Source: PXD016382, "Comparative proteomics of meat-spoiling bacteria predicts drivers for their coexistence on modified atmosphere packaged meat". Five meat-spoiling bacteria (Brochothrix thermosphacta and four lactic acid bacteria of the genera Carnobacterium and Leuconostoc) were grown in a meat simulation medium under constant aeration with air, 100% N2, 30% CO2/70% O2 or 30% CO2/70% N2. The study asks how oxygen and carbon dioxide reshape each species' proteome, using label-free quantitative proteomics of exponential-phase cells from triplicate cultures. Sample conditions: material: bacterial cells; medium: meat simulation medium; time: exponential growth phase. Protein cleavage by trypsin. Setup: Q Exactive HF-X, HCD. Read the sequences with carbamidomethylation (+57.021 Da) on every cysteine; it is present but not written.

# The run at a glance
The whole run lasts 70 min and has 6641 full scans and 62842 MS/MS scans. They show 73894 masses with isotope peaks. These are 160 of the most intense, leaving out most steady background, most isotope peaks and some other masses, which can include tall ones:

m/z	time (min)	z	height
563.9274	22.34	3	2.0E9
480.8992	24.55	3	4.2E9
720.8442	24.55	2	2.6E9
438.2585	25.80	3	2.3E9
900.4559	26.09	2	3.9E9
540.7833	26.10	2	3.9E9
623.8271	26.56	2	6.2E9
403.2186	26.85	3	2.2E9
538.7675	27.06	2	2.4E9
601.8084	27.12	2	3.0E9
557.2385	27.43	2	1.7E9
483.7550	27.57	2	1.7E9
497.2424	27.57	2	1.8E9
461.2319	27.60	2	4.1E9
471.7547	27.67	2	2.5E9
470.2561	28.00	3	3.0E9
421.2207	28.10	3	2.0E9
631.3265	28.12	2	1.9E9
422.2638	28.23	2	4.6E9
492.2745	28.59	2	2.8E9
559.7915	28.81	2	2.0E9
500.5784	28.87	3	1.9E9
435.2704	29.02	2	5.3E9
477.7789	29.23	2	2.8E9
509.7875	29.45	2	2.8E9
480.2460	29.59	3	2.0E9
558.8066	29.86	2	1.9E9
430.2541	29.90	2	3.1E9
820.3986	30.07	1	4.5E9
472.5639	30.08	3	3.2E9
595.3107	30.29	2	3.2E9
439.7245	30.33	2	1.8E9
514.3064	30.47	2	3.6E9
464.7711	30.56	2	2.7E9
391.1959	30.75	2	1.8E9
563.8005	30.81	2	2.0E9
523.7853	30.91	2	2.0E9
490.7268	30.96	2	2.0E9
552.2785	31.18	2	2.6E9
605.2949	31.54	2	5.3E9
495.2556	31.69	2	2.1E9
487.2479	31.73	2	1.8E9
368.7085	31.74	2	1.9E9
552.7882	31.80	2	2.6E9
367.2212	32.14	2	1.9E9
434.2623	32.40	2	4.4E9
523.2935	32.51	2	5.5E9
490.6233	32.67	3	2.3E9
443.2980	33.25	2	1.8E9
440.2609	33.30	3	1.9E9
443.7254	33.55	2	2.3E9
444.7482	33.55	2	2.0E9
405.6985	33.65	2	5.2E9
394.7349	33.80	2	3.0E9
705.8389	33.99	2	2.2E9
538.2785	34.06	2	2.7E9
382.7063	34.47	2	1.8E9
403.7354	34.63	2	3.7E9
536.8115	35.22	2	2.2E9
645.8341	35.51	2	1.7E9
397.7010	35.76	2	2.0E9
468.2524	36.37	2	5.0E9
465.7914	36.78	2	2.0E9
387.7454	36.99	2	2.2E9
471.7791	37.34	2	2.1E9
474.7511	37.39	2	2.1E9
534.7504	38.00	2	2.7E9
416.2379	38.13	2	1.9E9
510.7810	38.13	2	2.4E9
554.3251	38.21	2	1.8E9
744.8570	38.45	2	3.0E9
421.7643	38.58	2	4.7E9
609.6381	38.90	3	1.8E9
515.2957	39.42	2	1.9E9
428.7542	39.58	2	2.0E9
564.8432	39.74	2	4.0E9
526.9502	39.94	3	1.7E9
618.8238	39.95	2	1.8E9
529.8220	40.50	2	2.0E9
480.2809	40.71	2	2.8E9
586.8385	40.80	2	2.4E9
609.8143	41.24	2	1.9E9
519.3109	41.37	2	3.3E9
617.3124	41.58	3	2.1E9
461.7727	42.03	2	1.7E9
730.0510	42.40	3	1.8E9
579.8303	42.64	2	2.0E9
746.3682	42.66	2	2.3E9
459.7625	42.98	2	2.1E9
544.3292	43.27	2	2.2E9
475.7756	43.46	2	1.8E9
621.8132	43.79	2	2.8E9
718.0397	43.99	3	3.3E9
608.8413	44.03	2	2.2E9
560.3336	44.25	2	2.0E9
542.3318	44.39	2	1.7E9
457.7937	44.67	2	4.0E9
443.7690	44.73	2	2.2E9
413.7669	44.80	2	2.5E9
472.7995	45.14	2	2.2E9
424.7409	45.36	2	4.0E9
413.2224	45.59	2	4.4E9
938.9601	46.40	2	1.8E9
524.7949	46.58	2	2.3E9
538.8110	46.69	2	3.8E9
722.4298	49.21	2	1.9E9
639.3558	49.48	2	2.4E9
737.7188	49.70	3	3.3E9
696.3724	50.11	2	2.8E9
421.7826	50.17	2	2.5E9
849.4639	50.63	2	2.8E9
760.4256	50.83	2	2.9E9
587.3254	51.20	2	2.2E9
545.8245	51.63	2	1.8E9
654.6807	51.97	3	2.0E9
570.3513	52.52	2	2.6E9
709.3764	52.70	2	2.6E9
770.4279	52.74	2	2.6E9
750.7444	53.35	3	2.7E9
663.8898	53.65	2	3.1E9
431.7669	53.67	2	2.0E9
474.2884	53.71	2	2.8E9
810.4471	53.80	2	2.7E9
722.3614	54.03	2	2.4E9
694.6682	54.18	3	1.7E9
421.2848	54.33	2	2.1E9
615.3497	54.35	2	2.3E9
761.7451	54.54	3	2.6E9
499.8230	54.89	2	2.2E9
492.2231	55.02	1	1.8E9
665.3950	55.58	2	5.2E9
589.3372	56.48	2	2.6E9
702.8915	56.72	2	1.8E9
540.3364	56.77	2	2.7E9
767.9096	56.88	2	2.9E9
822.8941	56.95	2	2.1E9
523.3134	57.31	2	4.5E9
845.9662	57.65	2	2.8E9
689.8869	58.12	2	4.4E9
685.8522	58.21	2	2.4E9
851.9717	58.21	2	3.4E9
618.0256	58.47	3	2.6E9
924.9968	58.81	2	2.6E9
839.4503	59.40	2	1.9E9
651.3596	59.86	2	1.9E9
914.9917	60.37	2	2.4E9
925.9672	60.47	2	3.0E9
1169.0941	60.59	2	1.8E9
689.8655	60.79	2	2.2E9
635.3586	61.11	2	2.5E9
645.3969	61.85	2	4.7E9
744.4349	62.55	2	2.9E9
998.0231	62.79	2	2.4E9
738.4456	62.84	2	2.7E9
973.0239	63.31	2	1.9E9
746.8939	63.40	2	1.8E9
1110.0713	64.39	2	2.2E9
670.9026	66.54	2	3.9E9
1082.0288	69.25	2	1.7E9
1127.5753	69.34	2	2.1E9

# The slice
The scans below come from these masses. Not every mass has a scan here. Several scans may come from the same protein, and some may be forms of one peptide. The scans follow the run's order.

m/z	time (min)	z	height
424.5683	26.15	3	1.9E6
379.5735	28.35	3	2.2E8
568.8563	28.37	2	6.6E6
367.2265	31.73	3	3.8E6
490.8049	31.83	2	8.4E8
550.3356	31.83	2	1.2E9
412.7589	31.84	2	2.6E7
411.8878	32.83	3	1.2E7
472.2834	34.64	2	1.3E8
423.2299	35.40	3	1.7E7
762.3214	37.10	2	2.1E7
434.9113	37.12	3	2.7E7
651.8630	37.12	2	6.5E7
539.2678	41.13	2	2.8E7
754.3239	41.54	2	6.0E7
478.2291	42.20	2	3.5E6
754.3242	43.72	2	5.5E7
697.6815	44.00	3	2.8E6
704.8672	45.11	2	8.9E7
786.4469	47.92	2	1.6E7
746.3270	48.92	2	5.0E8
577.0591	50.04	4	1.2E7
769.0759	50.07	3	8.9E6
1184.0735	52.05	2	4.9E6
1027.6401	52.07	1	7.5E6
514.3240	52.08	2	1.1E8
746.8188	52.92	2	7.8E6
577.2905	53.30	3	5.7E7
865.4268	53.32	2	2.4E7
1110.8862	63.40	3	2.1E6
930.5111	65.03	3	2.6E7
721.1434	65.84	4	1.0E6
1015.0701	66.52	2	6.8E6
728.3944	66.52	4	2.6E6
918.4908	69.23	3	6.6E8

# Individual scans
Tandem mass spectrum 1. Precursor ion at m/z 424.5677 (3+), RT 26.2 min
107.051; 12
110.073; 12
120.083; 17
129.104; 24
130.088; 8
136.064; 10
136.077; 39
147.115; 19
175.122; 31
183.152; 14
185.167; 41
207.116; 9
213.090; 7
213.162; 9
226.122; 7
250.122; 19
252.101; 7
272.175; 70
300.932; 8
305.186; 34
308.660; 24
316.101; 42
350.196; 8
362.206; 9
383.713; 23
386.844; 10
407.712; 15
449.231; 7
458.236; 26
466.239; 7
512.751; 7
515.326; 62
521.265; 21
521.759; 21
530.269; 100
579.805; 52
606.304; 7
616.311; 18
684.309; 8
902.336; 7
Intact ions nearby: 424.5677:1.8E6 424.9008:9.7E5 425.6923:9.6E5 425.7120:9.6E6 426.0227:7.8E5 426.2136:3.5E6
ID: LVQREENLDR (confidence 90%)
From: Ribonuclease Y (rny, A0AAW9JNU4)
Peak identities: y8(2+) = 530.269, y9(2+) = 579.805, a2 = 185.167, y1 = 175.122, y8-18(2+) = 521.265, y8-17(2+) = 521.759, b2 = 213.162, y7(2+) = 466.239

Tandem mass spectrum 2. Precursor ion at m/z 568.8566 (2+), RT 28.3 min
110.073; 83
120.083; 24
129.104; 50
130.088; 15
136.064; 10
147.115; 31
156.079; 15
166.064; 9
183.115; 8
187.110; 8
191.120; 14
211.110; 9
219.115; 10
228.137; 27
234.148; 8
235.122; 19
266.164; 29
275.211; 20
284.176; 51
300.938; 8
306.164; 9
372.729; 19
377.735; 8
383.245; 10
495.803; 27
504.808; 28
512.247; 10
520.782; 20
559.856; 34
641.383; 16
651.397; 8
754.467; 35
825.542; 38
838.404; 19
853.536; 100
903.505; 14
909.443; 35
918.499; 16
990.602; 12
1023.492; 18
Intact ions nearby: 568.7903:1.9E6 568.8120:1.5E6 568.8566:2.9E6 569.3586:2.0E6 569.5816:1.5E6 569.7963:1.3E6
ID: RGVAGTVLVHK (confidence 90%)
From: Dihydroxyacetone kinase subunit DhaK (dhaK, A0AAW9KC19)
Peak identities: b9 = 853.536, immonium H = 110.073, y2 = 284.176, y1-18 = 129.104, a9 = 825.542, b8 = 754.467, precursor-18(2+) = 559.856, y1 = 147.115, y2-18 = 266.164, int. GVA = 228.137, b10(2+) = 495.803, b7 = 641.383, y1-17 = 130.088, b10 = 990.602, y3 = 383.245, b8(2+) = 377.735

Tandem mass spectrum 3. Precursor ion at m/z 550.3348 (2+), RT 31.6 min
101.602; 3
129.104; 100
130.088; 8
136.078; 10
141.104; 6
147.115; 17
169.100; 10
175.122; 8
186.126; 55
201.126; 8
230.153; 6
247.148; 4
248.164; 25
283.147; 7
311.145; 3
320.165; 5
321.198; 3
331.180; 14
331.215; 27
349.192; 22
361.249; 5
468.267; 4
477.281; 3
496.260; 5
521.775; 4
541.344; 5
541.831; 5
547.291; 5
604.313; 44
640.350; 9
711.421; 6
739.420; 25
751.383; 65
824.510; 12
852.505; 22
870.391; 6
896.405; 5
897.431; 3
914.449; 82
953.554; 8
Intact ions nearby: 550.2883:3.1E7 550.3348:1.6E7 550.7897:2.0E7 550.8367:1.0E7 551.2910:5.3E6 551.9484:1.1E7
ID: RLPESGVITK (confidence 90%)
From: Dihydroxyacetone kinase subunit DhaK (dhaK, A0AAW9KC19)
Peak identities: y1-18 = 129.104, y2 = 248.164, b7 = 739.420, b8 = 852.505, y1 = 147.115, a8 = 824.510, b6 = 640.350, b9 = 953.554, y1-17 = 130.088, y2-18 = 230.153, a7 = 711.421, y3 = 361.249, b9(2+) = 477.281

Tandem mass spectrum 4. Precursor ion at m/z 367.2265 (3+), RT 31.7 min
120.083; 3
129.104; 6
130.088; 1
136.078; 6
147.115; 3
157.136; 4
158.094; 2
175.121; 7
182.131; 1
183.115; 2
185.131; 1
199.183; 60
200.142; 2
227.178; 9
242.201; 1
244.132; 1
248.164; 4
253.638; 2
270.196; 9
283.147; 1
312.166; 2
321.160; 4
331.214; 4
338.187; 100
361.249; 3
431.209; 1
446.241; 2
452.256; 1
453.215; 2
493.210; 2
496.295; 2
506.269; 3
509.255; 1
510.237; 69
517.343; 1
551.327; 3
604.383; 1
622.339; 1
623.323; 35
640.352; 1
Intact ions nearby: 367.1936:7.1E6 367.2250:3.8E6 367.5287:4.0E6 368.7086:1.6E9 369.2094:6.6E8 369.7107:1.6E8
Same neutral mass as scan 3, at another charge and at about the same time. The peaks in common include that scan's b6, y1, y2 and y3.
ID: RLPESGVITK (confidence 99%)
From: Dihydroxyacetone kinase subunit DhaK (dhaK, A0AAW9KC19)
Peak identities: b6-17 = 623.323, b2 = 270.196, b3-18(2+) = 175.121, y1-18 = 129.104, y2 = 248.164, y1 = 147.115, y3 = 361.249, b4 = 496.295, b6-17(2+) = 312.166, y5 = 517.343, a2 = 242.201, y1-17 = 130.088, b6 = 640.352, b6-18 = 622.339

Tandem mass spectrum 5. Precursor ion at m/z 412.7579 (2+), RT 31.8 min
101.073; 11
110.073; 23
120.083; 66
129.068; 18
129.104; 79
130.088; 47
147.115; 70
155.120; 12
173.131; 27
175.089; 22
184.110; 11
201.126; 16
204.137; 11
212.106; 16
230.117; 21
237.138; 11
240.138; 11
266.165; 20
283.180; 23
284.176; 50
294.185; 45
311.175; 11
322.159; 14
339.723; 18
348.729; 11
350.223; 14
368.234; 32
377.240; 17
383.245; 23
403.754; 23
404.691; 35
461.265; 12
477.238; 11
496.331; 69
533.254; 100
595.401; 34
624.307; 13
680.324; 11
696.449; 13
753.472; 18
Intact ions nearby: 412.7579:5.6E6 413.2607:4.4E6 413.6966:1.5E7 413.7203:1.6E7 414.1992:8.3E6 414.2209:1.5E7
Relative to scan 2, this peptide measures about 312.20 Da lighter. The peaks in common include that scan's y1, y2 and y3.
ID: AGTVLVHK (confidence 99%)
From: Dihydroxyacetone kinase subunit DhaK (dhaK, A0AAW9KC19)
Peak identities: y1-18 = 129.104, y1 = 147.115, y4 = 496.331, y2 = 284.176, y1-17 = 130.088, y5 = 595.401, y7-18(2+) = 368.234, int. TV-28 = 173.131, precursor-18(2+) = 403.754, y3 = 383.245, immonium H = 110.073, b3 = 230.117, y2-18 = 266.165, y7 = 753.472, y6-18(2+) = 339.723, b2 = 129.068, y7(2+) = 377.240, int. TV = 201.126, b3-18 = 212.106, int. LVH = 350.223, y6 = 696.449, a2 = 101.073, y6(2+) = 348.729, int. VH = 237.138, b4-18 = 311.175

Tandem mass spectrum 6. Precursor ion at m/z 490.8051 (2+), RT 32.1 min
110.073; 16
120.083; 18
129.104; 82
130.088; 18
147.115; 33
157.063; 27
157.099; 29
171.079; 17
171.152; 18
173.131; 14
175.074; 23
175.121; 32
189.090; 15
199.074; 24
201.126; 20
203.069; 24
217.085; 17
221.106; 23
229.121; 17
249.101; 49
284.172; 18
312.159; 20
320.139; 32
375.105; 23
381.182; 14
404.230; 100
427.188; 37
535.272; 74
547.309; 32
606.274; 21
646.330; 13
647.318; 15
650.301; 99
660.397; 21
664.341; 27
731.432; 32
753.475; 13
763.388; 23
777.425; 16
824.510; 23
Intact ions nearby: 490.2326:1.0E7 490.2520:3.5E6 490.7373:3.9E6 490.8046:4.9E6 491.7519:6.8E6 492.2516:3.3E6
Compared with scan 5, this peptide measures about 156.09 Da heavier. The two peak together, so the shorter may have broken off the longer in the ion source. Recurring here: that scan's y1, y2 and y7.
ID: GVAGTVLVHK (confidence 90%)
From: Dihydroxyacetone kinase subunit DhaK (dhaK, A0AAW9KC19)
Peak identities: a2 = 129.104, y1 = 147.115, b2 = 157.099, y8 = 824.510, y1-17 = 130.088, y2 = 284.172, immonium H = 110.073, y7 = 753.475
Further peaks fit a co-eluting peptide: ESIDMGATR, 2+, precursor 490.23. Ions: y1 = 175.121, b2 = 217.085, y4 = 404.230, y5 = 535.272, y6 = 650.301, y7 = 763.388

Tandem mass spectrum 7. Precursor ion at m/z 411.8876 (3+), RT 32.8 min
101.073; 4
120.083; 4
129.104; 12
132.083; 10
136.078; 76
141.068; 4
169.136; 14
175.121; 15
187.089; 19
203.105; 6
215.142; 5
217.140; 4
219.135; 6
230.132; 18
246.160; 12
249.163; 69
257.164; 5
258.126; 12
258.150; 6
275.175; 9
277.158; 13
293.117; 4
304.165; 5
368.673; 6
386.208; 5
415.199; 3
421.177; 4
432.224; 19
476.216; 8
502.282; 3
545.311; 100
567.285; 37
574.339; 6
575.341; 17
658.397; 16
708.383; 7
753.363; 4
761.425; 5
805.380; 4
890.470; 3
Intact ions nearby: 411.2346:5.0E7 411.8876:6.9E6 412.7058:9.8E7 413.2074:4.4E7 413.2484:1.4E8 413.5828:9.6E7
ID: TEIESELKER (confidence 90%)
From: Ribonuclease Y (rny, A0AAW9JNU4)
Peak identities: y1 = 175.121, a2 = 203.105, y6 = 761.425, y2 = 304.165, y8(2+) = 502.282, y7 = 890.470

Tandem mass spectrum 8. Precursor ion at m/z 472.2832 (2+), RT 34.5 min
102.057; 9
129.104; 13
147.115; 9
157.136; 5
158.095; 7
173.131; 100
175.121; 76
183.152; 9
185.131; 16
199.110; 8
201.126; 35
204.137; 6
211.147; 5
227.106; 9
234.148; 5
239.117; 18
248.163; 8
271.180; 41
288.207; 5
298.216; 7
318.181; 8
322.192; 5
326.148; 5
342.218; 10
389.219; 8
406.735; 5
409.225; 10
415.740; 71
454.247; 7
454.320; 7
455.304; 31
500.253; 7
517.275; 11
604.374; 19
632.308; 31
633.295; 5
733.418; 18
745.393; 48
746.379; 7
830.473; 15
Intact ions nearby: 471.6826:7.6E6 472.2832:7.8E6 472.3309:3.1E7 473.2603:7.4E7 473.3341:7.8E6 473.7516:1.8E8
ID: LPESGVITK (confidence 99%)
From: Dihydroxyacetone kinase subunit DhaK (dhaK, A0AAW9KC19)
Peak identities: y8(2+) = 415.740, y6 = 604.374, y7 = 733.418, y8 = 830.473, y1-18 = 129.104, y1 = 147.115, a2 = 183.152, immonium E = 102.057, y2 = 248.163, y8-18(2+) = 406.735, b2 = 211.147

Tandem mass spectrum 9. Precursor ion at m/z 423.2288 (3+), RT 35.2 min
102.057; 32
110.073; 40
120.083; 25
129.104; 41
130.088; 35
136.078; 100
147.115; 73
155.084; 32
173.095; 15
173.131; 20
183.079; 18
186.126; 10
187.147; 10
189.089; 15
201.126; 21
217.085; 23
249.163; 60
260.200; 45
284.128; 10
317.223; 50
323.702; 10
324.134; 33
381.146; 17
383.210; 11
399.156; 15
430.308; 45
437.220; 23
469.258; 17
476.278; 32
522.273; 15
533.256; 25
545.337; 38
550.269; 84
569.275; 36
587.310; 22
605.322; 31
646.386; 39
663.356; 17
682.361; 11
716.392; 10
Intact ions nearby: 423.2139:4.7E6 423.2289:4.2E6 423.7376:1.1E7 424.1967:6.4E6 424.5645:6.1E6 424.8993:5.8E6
ID: YRTEIESELK (confidence 99%)
From: Ribonuclease Y (rny, A0AAW9JNU4)
Peak identities: immonium Y = 136.078, b4 = 550.269, y1 = 147.115, y2 = 260.200, y1-18 = 129.104, y1-17 = 130.088, immonium E = 102.057, y4 = 476.278, y5 = 605.322, y5-18 = 587.310, b5 = 663.356, a4 = 522.273

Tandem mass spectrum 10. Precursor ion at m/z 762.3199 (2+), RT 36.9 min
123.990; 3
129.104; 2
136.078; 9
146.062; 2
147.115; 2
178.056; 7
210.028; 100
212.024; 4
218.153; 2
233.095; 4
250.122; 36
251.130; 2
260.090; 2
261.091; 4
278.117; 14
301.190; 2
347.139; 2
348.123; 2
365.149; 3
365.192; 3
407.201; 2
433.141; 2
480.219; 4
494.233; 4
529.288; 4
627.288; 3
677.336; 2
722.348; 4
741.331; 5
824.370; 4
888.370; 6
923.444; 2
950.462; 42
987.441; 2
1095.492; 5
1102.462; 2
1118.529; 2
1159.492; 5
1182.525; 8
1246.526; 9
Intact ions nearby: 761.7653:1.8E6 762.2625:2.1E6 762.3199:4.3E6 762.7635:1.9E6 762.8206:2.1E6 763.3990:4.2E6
ID: NYSGDVM[Oxidation]NFDM[Oxidation]AK (confidence 99%)
From: Dihydroxyacetone kinase subunit DhaK (dhaK, A0AAW9KC19)
Peak identities: a2 = 250.122, b2 = 278.117, immonium Y = 136.078, y11 = 1246.526, y11-64 = 1182.525, y7 = 888.370, y6 = 741.331, y10 = 1159.492, y10-64 = 1095.492, y4 = 480.219, y7-64 = 824.370, b2-17 = 261.091, y5 = 627.288, b3 = 365.149, y3 = 365.192, y1 = 147.115, y8 = 987.441, y2 = 218.153, b3-17 = 348.123, int. SGD = 260.090, b3-18 = 347.139, y8-64 = 923.444, y1-18 = 129.104, y3-64 = 301.190, y6-64 = 677.336, y9 = 1102.462

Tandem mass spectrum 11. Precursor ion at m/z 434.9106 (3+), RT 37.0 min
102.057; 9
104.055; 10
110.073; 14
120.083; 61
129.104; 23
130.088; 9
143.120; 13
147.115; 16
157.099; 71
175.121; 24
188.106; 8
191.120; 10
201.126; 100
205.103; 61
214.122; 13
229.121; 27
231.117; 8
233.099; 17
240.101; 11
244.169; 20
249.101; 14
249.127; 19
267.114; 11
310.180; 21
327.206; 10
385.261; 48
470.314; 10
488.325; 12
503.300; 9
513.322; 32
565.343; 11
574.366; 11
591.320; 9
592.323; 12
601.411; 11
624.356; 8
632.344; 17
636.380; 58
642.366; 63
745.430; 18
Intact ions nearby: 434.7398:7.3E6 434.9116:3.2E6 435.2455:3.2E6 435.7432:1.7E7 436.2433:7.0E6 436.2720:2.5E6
ID: NTATGILEEAKR (confidence 90%)
From: Ribonuclease Y (rny, A0AAW9JNU4)
Peak identities: y1 = 175.121, y6 = 745.430, y5 = 632.344, y4 = 503.300, a2 = 188.106

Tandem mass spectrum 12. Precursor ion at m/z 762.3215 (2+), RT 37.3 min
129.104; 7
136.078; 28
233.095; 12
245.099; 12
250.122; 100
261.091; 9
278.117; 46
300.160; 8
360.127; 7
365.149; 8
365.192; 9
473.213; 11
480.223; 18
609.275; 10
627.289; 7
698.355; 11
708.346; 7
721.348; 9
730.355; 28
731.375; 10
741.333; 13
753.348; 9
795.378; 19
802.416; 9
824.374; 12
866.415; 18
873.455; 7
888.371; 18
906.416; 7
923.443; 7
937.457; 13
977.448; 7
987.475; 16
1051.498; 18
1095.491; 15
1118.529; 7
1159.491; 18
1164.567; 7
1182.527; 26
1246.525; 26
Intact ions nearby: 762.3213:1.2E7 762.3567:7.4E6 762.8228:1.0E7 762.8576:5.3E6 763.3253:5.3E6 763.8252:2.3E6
The same precursor as scan 10 and at about the same time. Recurring here: that scan's b3, y3, y4, y5, y6, y7, y10 and y11.
ID: NYSGDVM[Oxidation]NFDM[Oxidation]AK (confidence 99%)
From: Dihydroxyacetone kinase subunit DhaK (dhaK, A0AAW9KC19)
Peak identities: a2 = 250.122, b2 = 278.117, immonium Y = 136.078, y11 = 1246.525, y11-64 = 1182.527, y4 = 480.223, y7 = 888.371, y10 = 1159.491, y10-64 = 1095.491, y6 = 741.333, y7-64 = 824.374, y5-18 = 609.275, b2-17 = 261.091, y3 = 365.192, b3 = 365.149, y8-64 = 923.443, y5 = 627.289, y1-18 = 129.104
Further peaks fit a co-eluting peptide: M[Oxidation]PDLNAASVESAM[Oxidation]R, 2+, precursor 762.36. Ions: b2 = 245.099, b3 = 360.127, b4 = 473.213, y6 = 708.346, y7 = 795.378, y8 = 866.415, y9 = 937.457, y10 = 1051.498

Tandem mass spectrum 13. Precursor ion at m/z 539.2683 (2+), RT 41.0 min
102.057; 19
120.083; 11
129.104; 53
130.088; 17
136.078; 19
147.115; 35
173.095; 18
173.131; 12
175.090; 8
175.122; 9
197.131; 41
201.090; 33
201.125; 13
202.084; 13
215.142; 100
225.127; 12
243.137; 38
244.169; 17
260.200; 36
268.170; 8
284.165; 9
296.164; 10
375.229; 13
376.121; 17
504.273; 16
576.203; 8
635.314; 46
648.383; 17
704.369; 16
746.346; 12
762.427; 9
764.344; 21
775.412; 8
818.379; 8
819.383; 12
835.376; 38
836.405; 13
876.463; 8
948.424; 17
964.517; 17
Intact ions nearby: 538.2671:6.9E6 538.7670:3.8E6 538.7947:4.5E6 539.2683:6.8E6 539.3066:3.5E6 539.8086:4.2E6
ID: ELAEMEDIK (confidence 99%)
From: Dihydroxyacetone kinase subunit DhaK (dhaK, A0AAW9KC19)
Peak identities: a2 = 215.142, y1-18 = 129.104, y5 = 635.314, b2 = 243.137, y2 = 260.200, y1 = 147.115, int. AE = 201.090, a1 = 102.057, int. AE-28 = 173.095, y1-17 = 130.088, int. MED = 376.121, y4 = 504.273, y3 = 375.229, y6-18 = 746.346, b2-18 = 225.127, b3-18 = 296.164

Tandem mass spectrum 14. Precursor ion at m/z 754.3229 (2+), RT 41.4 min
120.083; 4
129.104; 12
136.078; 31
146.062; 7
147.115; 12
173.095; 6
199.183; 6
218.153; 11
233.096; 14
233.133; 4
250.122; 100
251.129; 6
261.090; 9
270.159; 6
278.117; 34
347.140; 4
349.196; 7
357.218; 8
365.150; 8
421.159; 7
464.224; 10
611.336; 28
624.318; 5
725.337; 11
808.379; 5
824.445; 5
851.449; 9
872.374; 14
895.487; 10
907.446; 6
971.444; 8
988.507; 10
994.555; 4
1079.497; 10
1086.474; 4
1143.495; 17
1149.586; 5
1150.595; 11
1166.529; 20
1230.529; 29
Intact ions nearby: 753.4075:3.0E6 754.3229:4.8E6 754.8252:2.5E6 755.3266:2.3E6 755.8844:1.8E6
Against scan 10, this peptide measures about 15.99 Da lighter. Shared peaks include scan 10's b2, b3, y1 and y2. Shifted by that mass: that scan's y3 to 349.196, y4 to 464.224, y6 to 725.337, y7 to 872.374, y8 to 971.444.
ID: NYSGDVM[Oxidation]NFDMAK (confidence 99%)
From: Dihydroxyacetone kinase subunit DhaK (dhaK, A0AAW9KC19)
Peak identities: a2 = 250.122, b2 = 278.117, immonium Y = 136.078, y11 = 1230.529, y11-64 = 1166.529, y10 = 1143.495, y7 = 872.374, y1-18 = 129.104, y1 = 147.115, y6 = 725.337, y2 = 218.153, y4 = 464.224, y10-64 = 1079.497, b2-17 = 261.090, b3 = 365.150, y8 = 971.444, y3 = 349.196, y8-64 = 907.446, y7-64 = 808.379, immonium F = 120.083, b3-18 = 347.140, y9 = 1086.474

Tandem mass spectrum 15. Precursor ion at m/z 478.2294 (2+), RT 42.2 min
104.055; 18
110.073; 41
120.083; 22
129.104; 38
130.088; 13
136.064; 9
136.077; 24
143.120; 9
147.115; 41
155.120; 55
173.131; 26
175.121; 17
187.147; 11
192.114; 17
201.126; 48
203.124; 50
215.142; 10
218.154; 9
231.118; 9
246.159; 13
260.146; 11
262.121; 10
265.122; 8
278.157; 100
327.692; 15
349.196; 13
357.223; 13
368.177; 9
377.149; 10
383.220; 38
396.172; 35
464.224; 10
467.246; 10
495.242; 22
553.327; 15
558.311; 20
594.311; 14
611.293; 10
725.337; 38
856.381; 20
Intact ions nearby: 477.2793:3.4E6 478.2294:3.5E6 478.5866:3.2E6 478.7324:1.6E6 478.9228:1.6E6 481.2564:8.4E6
Against scan 14, this peptide measures about 552.19 Da lighter. Recurring here: that scan's y1, y2, y3, y4 and y6.
ID: VMNFDMAK (confidence 99%)
From: Dihydroxyacetone kinase subunit DhaK (dhaK, A0AAW9KC19)
Peak identities: a2 = 203.124, y2-17 = 201.126, y1 = 147.115, y6 = 725.337, y1-18 = 129.104, immonium F = 120.083, y7 = 856.381, immonium M = 104.055, y1-17 = 130.088, y3 = 349.196, y5 = 611.293, int. NFD = 377.149, y4 = 464.224, b2 = 231.118, y2 = 218.154

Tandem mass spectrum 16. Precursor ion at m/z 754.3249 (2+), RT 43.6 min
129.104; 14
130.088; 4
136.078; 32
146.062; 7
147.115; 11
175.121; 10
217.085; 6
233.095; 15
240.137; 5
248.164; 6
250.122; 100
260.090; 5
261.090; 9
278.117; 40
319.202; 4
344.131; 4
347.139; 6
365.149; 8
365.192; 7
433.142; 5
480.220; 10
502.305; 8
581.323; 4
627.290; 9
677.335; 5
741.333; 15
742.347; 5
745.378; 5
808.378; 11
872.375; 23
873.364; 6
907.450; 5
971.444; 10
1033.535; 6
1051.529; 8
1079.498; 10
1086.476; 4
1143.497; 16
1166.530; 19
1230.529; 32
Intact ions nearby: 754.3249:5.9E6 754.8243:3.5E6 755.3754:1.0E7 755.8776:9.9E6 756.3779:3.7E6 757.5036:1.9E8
Same precursor as scan 14, but 2 min later. A modification may sit on another residue here, which would move the fragments between the two sites. Shared peaks include scan 14's b2, b3, y1, y7, y8, y9, y10 and y11.
ID: NYSGDVMNFDM[Oxidation]AK (confidence 99%)
From: Dihydroxyacetone kinase subunit DhaK (dhaK, A0AAW9KC19)
Peak identities: a2 = 250.122, b2 = 278.117, y11 = 1230.529, immonium Y = 136.078, y7 = 872.375, y11-64 = 1166.530, y10 = 1143.497, y6 = 741.333, y1-18 = 129.104, y1 = 147.115, y7-64 = 808.378, y8 = 971.444, y10-64 = 1079.498, y4 = 480.220, b2-17 = 261.090, y5 = 627.290, b3 = 365.149, y3 = 365.192, b3-18 = 347.139, y8-64 = 907.450, y6-64 = 677.335, int. SGD = 260.090, y9 = 1086.476, y1-17 = 130.088

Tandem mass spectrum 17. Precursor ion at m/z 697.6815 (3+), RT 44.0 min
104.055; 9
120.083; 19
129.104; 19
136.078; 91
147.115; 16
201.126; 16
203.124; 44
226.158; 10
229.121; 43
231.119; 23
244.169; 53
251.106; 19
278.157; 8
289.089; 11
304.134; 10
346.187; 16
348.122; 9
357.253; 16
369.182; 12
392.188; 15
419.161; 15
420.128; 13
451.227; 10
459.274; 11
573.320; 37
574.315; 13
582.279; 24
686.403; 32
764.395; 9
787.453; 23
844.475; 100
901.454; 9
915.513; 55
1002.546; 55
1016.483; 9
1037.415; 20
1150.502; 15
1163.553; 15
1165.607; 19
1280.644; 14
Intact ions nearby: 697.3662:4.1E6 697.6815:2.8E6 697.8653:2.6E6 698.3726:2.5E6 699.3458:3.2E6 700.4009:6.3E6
ID: none found

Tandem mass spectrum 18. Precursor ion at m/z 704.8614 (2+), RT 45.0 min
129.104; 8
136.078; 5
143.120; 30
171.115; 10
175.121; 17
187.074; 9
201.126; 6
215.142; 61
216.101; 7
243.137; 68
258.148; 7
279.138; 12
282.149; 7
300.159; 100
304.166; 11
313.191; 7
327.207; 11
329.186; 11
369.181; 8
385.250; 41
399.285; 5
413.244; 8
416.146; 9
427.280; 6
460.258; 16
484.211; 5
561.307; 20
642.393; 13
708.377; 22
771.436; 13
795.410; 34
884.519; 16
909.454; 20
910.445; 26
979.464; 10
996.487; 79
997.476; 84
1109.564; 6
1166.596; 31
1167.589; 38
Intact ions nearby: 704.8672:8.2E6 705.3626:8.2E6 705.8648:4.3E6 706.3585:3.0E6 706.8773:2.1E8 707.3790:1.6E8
ID: LEGISNSFTGVER (confidence 90%)
From: Ribonuclease Y (rny, A0AAW9JNU4)
Peak identities: b3 = 300.159, y9 = 996.487, b2 = 243.137, a2 = 215.142, a4 = 385.250, y7 = 795.410, y11 = 1166.596, int. GI-28 = 143.120, y6 = 708.377, y5 = 561.307, y8 = 909.454, y1 = 175.121, y4 = 460.258, y2 = 304.166, int. GI = 171.115, y9-17 = 979.464, int. EG = 187.074, b4 = 413.244, int. GIS = 258.148, b3-18 = 282.149, y10 = 1109.564, int. IS = 201.126

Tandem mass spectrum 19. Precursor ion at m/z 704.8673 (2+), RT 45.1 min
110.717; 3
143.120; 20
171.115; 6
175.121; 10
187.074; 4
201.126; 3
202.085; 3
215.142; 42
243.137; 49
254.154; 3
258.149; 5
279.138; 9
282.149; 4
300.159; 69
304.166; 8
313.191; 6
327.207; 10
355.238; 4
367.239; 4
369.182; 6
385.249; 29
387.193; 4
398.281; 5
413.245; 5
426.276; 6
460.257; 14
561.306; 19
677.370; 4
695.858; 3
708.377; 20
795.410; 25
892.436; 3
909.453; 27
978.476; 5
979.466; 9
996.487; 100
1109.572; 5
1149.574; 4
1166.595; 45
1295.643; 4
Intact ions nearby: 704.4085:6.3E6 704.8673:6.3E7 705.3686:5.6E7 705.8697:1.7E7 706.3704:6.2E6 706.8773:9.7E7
The same precursor as scan 18 and at about the same time. Recurring here: scan 18's y4, y5, y6, y7, y8, y9, y10 and y11.
ID: LEGISNSFTGVER (confidence 99%)
From: Ribonuclease Y (rny, A0AAW9JNU4)
Peak identities: y9 = 996.487, b3 = 300.159, b2 = 243.137, y11 = 1166.595, a2 = 215.142, a4 = 385.249, y8 = 909.453, y7 = 795.410, int. GI-28 = 143.120, y6 = 708.377, y5 = 561.306, y4 = 460.257, y1 = 175.121, y9-17 = 979.466, y2 = 304.166, int. GI = 171.115, y9-18 = 978.476, y10 = 1109.572, b4 = 413.245, int. GIS = 258.149, int. EG = 187.074, b3-18 = 282.149, int. EGIS = 387.193, y11-17 = 1149.574, y12 = 1295.643, y8-17 = 892.436, int. IS = 201.126, precursor-18(2+) = 695.858, int. SN = 202.085

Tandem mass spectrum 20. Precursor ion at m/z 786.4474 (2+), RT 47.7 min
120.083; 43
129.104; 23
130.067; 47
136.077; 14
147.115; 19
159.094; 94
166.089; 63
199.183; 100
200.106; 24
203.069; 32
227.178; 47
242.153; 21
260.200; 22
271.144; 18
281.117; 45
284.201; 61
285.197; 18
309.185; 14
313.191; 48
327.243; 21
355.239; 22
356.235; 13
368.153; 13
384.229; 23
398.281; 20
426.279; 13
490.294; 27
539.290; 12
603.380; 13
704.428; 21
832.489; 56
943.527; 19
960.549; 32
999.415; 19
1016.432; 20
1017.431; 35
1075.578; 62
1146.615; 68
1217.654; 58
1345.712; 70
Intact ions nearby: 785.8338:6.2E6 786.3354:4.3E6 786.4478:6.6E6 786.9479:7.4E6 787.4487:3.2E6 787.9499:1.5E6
ID: ILGAAADQGATLTEIK (confidence 99%)
From: Dihydroxyacetone kinase subunit DhaK (dhaK, A0AAW9KC19)
Peak identities: a2 = 199.183, y14 = 1345.712, y11 = 1146.615, y10 = 1075.578, b3 = 284.201, y12 = 1217.654, y8 = 832.489, int. LGAA = 313.191, b2 = 227.178, y9 = 960.549, y4 = 490.294, int. GAA = 200.106, y1-18 = 129.104, y2 = 260.200, b4 = 355.239, a4 = 327.243, y6 = 704.428, int. LGA = 242.153, a5 = 398.281, y9-17 = 943.527, y1 = 147.115, int. GAAA = 271.144, b5 = 426.279, y5 = 603.380

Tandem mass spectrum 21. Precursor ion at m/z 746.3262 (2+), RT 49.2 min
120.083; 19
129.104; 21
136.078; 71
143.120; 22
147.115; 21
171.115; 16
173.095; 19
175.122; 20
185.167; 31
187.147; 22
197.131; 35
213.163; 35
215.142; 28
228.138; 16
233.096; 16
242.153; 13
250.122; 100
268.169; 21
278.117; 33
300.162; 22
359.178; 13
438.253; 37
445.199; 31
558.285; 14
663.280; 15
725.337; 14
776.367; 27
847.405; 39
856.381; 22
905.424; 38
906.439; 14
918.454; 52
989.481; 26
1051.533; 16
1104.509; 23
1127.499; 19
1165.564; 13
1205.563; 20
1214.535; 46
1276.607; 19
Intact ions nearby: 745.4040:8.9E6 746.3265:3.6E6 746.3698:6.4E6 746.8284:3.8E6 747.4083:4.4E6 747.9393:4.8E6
Compared with scan 14, this peptide measures about 15.99 Da lighter. Recurring here: scan 14's b2, y1 and y6. Moved by the same mass: scan 14's y7 to 856.381, y10 to 1127.499, y11 to 1214.535.
ID: NYSGDVMNFDMAK (confidence 90%)
From: Dihydroxyacetone kinase subunit DhaK (dhaK, A0AAW9KC19)
Peak identities: a2 = 250.122, immonium Y = 136.078, y11 = 1214.535, b2 = 278.117, y7 = 856.381, y1 = 147.115, y1-18 = 129.104, y10 = 1127.499, immonium F = 120.083, y6 = 725.337

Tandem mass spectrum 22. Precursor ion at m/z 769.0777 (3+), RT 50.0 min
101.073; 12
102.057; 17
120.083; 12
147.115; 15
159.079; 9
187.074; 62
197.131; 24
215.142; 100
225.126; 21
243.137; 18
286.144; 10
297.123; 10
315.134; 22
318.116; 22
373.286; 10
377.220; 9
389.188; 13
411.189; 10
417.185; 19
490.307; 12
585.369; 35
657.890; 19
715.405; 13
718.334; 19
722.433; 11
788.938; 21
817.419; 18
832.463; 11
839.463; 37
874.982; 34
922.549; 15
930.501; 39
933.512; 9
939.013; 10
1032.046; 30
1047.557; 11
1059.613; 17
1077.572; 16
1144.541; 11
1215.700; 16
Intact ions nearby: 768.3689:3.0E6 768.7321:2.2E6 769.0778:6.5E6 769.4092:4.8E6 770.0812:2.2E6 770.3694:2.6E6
ID: EIGEQATFDVGVHSLHPDLIK (confidence 99%)
From: Ribonuclease Y (rny, A0AAW9JNU4)
Peak identities: a2 = 215.142, int. GE = 187.074, y17-17(2+) = 930.501, y15(2+) = 839.463, y5 = 585.369, y16(2+) = 874.982, y19(2+) = 1032.046, int. GEQ = 315.134, b2-18 = 225.126, y14(2+) = 788.938, y12(2+) = 657.890, b2 = 243.137, a1 = 102.057, y9 = 1059.613, y11 = 1215.700, y1 = 147.115, y8 = 922.549, y13(2+) = 715.405, immonium Q = 101.073, immonium F = 120.083, y6 = 722.433, b4-18 = 411.189, y3 = 373.286, y17(2+) = 939.013, int. GEQ-18 = 297.123, int. GE-28 = 159.079

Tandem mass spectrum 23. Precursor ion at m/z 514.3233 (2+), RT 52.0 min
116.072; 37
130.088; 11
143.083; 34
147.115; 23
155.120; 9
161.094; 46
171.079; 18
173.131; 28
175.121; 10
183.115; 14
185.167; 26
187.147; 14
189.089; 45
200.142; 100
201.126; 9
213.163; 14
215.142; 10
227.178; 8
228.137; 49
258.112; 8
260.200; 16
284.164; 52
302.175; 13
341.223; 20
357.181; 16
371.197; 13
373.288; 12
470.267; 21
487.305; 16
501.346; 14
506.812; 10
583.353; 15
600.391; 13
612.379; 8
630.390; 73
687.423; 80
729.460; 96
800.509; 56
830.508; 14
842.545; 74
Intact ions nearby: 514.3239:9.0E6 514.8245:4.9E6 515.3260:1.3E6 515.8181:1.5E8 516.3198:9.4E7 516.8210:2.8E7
ID: NLISLAIQR (confidence 99%)
From: Ribonuclease Y (rny, A0AAW9JNU4)
Peak identities: a2 = 200.142, y6 = 687.423, y7 = 800.509, b2 = 228.137, b3 = 341.223, y4 = 487.305, y5 = 600.391, y1 = 175.121, b6 = 612.379

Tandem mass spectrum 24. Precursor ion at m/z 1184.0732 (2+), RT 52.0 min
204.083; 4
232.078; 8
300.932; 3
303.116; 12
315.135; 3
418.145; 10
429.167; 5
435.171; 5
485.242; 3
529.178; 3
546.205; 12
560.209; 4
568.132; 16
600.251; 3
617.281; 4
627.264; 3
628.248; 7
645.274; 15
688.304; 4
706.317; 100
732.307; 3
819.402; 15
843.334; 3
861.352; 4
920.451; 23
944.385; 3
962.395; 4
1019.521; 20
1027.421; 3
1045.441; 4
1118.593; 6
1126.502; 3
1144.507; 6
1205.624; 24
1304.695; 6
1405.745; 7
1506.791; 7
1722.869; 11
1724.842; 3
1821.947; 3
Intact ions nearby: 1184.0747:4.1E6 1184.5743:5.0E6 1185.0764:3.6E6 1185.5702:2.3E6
ID: CAADQVSETTVSVVTLPSDEMK (confidence 99%)
From: Ribonuclease Y (rny, A0AAW9JNU4)
Peak identities: y6 = 706.317, y11 = 1205.624, y8 = 920.451, y9 = 1019.521, b6 = 645.274, y7 = 819.402, b5 = 546.205, b3 = 303.116, y16 = 1722.869, b4 = 418.145, b2 = 232.078, y13 = 1405.745, b6-17 = 628.248, y14 = 1506.791, y12 = 1304.695, y10 = 1118.593, b11-18 = 1144.507, int. PSDE = 429.167, a6 = 617.281, y6-18 = 688.304, b8 = 861.352, b9 = 962.395, a2 = 204.083, int. PSDEM = 560.209, b10-18 = 1045.441, b5-17 = 529.178, b6-18 = 627.264, b7 = 732.307, b9-18 = 944.385, b8-18 = 843.334, int. ADQ = 315.135, y17 = 1821.947

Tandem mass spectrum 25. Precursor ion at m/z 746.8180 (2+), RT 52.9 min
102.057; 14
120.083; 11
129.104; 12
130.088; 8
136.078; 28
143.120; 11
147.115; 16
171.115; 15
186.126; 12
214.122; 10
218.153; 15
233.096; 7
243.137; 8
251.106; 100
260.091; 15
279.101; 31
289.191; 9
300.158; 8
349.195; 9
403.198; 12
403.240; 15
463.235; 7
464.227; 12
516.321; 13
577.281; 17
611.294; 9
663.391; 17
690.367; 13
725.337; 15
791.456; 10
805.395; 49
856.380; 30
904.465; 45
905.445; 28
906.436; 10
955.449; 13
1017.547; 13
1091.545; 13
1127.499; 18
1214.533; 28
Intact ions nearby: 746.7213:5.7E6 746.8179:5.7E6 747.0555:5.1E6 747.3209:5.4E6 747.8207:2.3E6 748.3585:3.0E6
Against scan 21, the neutral mass is about 0.98 Da heavier. Shared peaks include scan 21's y1, y6, y7, y10 and y11. Shifted by that mass: that scan's b2 to 279.101.
ID: N[Deamidated]YSGDVMNFDMAK (confidence 98%)
From: Dihydroxyacetone kinase subunit DhaK (dhaK, A0AAW9KC19)
Peak identities: a2 = 251.106, b2 = 279.101, y7 = 856.380, immonium Y = 136.078, y11 = 1214.533, y10 = 1127.499, y1 = 147.115, int. SGD = 260.091, y6 = 725.337, y2 = 218.153, y8 = 955.449, y4 = 464.227, y1-18 = 129.104, immonium F = 120.083, y5 = 611.294, y3 = 349.195, y1-17 = 130.088

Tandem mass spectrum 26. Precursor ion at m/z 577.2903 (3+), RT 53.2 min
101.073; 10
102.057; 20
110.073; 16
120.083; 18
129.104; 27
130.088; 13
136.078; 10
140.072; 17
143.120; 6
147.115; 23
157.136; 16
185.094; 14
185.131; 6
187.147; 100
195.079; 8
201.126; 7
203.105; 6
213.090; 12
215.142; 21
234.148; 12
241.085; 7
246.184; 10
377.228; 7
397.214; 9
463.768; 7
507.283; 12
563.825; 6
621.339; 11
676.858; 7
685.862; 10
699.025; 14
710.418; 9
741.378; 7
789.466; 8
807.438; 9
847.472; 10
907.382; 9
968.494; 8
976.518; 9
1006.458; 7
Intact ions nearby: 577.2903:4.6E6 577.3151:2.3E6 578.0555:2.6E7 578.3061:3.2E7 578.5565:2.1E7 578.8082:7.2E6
ID: ETEEDLSHELAVMVK (confidence 99%)
From: Ribonuclease Y (rny, A0AAW9JNU4)
Peak identities: y1-18 = 129.104, y1 = 147.115, a1 = 102.057, immonium H = 110.073, y1-17 = 130.088, b2-18 = 213.090, y9(2+) = 507.283, y11(2+) = 621.339, y12(2+) = 685.862, y2 = 246.184, y7 = 789.466, y8(2+) = 463.768, y13-18(2+) = 741.378, y3 = 377.228, y12-18(2+) = 676.858, y10(2+) = 563.825, a2 = 203.105

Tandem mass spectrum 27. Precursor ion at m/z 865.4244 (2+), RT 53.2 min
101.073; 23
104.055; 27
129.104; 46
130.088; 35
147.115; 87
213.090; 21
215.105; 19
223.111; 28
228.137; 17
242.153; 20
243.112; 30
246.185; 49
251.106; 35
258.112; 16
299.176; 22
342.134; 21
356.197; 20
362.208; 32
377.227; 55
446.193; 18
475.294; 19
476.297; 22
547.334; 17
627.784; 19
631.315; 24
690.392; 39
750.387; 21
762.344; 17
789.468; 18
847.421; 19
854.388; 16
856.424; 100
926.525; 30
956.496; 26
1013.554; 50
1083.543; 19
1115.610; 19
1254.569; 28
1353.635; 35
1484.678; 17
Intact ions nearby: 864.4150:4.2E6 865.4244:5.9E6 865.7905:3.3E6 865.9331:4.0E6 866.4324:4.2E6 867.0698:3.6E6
The same neutral mass as scan 26, in a different charge state and at about the same time. Shared peaks include that scan's y1, y2, y3 and y7.
ID: ETEEDLSHELAVMVK (confidence 90%)
From: Ribonuclease Y (rny, A0AAW9JNU4)
Peak identities: precursor-18(2+) = 856.424, y1 = 147.115, y3 = 377.227, y9 = 1013.554, y2 = 246.185, y1-18 = 129.104, y1-17 = 130.088, b12 = 1353.635, y8 = 926.525, b11 = 1254.569, immonium M = 104.055, y4 = 476.297, b3-18 = 342.134, y13(2+) = 750.387, b2-18 = 213.090, b11(2+) = 627.784, y7 = 789.468, b13 = 1484.678, y5 = 547.334

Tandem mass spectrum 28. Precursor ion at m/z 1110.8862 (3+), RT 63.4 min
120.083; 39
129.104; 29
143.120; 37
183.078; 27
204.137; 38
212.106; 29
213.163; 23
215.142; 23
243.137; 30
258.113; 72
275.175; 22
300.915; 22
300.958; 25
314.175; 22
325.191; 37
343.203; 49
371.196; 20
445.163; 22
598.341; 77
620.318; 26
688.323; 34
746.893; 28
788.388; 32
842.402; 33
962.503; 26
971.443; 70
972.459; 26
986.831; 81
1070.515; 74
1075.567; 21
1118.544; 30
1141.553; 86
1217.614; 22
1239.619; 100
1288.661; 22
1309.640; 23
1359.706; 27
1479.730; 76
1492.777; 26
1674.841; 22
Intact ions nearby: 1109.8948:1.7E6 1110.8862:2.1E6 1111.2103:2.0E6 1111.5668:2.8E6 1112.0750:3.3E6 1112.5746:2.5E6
ID: ELAEMEDIKVDFIVVDDDIAVEDSTYTAGK (confidence 90%)
From: Dihydroxyacetone kinase subunit DhaK (dhaK, A0AAW9KC19)
Peak identities: y11 = 1141.553, y10 = 1070.515, y9 = 971.443, int. KVD = 343.203, immonium F = 120.083, y2 = 204.137, y8 = 842.402, b2 = 243.137, y1-18 = 129.104, a2 = 215.142, y3 = 275.175, int. VDDD = 445.163, b3 = 314.175

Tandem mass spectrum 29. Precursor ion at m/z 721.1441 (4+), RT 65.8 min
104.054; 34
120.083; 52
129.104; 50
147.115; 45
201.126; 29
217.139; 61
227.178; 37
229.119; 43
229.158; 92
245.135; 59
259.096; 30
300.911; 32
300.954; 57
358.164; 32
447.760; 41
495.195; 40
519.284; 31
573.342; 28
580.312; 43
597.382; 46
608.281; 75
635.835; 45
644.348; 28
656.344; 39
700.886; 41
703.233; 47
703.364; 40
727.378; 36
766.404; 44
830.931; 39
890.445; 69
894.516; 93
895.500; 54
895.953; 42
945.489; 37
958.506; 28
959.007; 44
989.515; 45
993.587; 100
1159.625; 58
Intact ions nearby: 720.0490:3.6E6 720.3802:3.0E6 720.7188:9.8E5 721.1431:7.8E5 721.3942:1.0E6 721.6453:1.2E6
ID: KIINQPEAVVEEMLQGLVYAHGDSIK (confidence 99%)
From: Dihydroxyacetone kinase subunit DhaK (dhaK, A0AAW9KC19)
Peak identities: b9 = 993.587, b8 = 894.516, y8 = 890.445, int. ML-28 = 217.139, int. ML = 245.135, y11 = 1159.625, y1-18 = 129.104, b5 = 597.382, y1 = 147.115, y12-17(2+) = 635.835, y9 = 989.515, y14(2+) = 766.404, y11(2+) = 580.312, int. VE = 229.119, y13(2+) = 700.886, b8(2+) = 447.760, y15(2+) = 830.931, y6 = 656.344, int. II = 227.178, y7 = 727.378, immonium M = 104.054, int. VEE = 358.164, y5 = 519.284, int. EE = 259.096, int. SI = 201.126, y12(2+) = 644.348

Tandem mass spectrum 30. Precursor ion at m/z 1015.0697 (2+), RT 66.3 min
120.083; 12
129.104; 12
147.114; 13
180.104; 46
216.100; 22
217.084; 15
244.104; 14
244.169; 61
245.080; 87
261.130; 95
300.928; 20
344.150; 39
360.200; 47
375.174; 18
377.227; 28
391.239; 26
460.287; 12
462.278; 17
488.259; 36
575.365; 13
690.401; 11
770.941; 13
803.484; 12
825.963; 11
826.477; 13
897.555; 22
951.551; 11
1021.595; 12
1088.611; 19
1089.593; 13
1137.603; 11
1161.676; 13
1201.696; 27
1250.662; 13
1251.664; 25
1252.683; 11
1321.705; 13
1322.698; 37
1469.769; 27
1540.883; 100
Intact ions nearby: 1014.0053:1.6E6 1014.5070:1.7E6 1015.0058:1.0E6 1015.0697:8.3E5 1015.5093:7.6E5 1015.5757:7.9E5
ID: IM[Oxidation]VQPEIIDDLTAITLAR picked at isotope +1 (confidence 90%)
From: Ribonuclease Y (rny, A0AAW9JNU4)
Peak identities: y14 = 1540.883, b2 = 261.130, b3 = 360.200, int. IDD = 344.150, b4 = 488.259, y11 = 1201.696, y10 = 1088.611, int. M[Oxidation]VQ = 375.174, y14(2+) = 770.941, y15-18(2+) = 825.963

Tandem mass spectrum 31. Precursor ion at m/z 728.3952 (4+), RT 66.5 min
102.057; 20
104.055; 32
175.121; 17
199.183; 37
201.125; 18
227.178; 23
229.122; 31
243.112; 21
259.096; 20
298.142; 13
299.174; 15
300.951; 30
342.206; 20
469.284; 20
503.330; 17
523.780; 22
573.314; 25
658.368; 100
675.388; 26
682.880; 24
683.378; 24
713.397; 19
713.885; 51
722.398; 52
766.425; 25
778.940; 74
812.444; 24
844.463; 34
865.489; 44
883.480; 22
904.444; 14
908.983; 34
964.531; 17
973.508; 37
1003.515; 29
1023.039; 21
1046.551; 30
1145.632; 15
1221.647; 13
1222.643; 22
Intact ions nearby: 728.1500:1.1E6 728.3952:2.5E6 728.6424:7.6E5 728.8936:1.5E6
ID: IINQPEAVVEEMLQGLVYAHGDSIKR picked at isotope +1 (confidence 99%)
From: Dihydroxyacetone kinase subunit DhaK (dhaK, A0AAW9KC19)
Peak identities: y12(2+) = 658.368, y14(2+) = 778.940, y13(2+) = 722.398, y13-17(2+) = 713.885, b8 = 865.489, y17(2+) = 973.508, a2 = 199.183, y15(2+) = 844.463, y16(2+) = 908.983, immonium M = 104.055, int. VE = 229.122, y9 = 1046.551, y6 = 675.388, y10(2+) = 573.314, b7 = 766.425, y7 = 812.444, b2 = 227.178, y8 = 883.480, b11 = 1222.643, y9(2+) = 523.780, y18(2+) = 1023.039, int. NQ = 243.112, int. EE = 259.096, b4 = 469.284, immonium E = 102.057, y13-18(2+) = 713.397, int. SI = 201.125, y1 = 175.121, int. LQG = 299.174, int. PEA = 298.142

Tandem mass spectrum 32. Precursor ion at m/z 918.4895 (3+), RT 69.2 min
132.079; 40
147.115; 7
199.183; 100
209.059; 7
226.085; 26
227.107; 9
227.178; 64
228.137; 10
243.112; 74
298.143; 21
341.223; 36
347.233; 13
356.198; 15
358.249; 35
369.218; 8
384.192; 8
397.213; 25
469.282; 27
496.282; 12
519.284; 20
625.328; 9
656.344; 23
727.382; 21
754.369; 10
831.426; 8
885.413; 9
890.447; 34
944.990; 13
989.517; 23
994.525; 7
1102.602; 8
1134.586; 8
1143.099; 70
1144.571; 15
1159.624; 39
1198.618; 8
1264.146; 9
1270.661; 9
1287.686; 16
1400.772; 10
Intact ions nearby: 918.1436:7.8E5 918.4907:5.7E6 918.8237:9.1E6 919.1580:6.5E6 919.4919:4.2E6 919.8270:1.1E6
Compared with scan 29, the neutral mass is about 128.10 Da lighter. The peaks in common include that scan's y1, y5, y6, y7, y8, y9 and y11. Moved by the same mass: scan 29's b5 to 469.282 (b4 here).
ID: IINQPEAVVEEMLQGLVYAHGDSIK (confidence 99%)
From: Dihydroxyacetone kinase subunit DhaK (dhaK, A0AAW9KC19)
Peak identities: a2 = 199.183, int. NQ = 243.112, y21(2+) = 1143.099, b2 = 227.178, y11 = 1159.624, b3 = 341.223, y8 = 890.447, b4 = 469.282, int. PEAV = 397.213, y6 = 656.344, y9 = 989.517, int. PEA = 298.143, y7 = 727.382, y5 = 519.284, y12 = 1287.686, int. INQ = 356.198, y3 = 347.233, y17(2+) = 944.990, int. PEAVV = 496.282, y13 = 1400.772, int. IN = 228.137, int. PE = 227.107, y23(2+) = 1264.146, y12-17 = 1270.661, int. PEAVVE = 625.328, y22-17(2+) = 1198.618, y21-17(2+) = 1134.586, y10 = 1102.602, y18(2+) = 994.525, y1 = 147.115

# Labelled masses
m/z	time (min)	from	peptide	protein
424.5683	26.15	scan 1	LVQREENLDR	rny
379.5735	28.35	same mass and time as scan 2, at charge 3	RGVAGTVLVHK	dhaK
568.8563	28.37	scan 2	RGVAGTVLVHK	dhaK
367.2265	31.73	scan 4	RLPESGVITK	dhaK
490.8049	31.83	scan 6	GVAGTVLVHK	dhaK
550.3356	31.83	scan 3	RLPESGVITK	dhaK
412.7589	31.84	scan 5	AGTVLVHK	dhaK
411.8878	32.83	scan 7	TEIESELKER	rny
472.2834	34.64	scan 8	LPESGVITK	dhaK
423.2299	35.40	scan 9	YRTEIESELK	rny
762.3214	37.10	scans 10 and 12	NYSGDVM[Oxidation]NFDM[Oxidation]AK	dhaK
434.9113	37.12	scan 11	NTATGILEEAKR	rny
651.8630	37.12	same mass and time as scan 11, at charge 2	NTATGILEEAKR	rny
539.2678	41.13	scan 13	ELAEMEDIK	dhaK
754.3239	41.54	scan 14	NYSGDVM[Oxidation]NFDMAK	dhaK
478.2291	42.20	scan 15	VMNFDMAK	dhaK
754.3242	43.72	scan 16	NYSGDVMNFDM[Oxidation]AK	dhaK
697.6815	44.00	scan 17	no label	-
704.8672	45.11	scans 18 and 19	LEGISNSFTGVER	rny
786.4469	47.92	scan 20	ILGAAADQGATLTEIK	dhaK
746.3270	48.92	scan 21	NYSGDVMNFDMAK	dhaK
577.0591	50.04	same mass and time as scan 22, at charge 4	EIGEQATFDVGVHSLHPDLIK	rny
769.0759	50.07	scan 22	EIGEQATFDVGVHSLHPDLIK	rny
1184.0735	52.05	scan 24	CAADQVSETTVSVVTLPSDEMK	rny
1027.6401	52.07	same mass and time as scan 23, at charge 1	NLISLAIQR	rny
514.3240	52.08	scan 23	NLISLAIQR	rny
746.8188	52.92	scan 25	N[Deamidated]YSGDVMNFDMAK	dhaK
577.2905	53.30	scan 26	ETEEDLSHELAVMVK	rny
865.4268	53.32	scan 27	ETEEDLSHELAVMVK	rny
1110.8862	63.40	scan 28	ELAEMEDIKVDFIVVDDDIAVEDSTYTAGK	dhaK
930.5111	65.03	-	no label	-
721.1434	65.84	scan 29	KIINQPEAVVEEMLQGLVYAHGDSIK	dhaK
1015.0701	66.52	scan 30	IM[Oxidation]VQPEIIDDLTAITLAR picked at isotope +1	rny
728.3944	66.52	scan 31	IINQPEAVVEEMLQGLVYAHGDSIKR picked at isotope +1	dhaK
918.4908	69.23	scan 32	IINQPEAVVEEMLQGLVYAHGDSIK	dhaK

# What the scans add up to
- Scans 1, 7, 9, 11, 18, 19, 22, 23, 24, 26, 27 and 30: 10 peptides of Ribonuclease Y (rny, A0AAW9JNU4). These scans cover residues 36-47, 67-78, 89-98, 160-174, 190-220, 299-319, 446-458 and 470-487 of its 518 residues.
- Scans 2, 3, 4, 5, 6, 8, 10, 12, 13, 14, 15, 16, 20, 21, 25, 28, 29, 31 and 32: 13 peptides of Dihydroxyacetone kinase subunit DhaK (dhaK, A0AAW9KC19). These scans cover residues 3-38 and 105-174 of its 329 residues.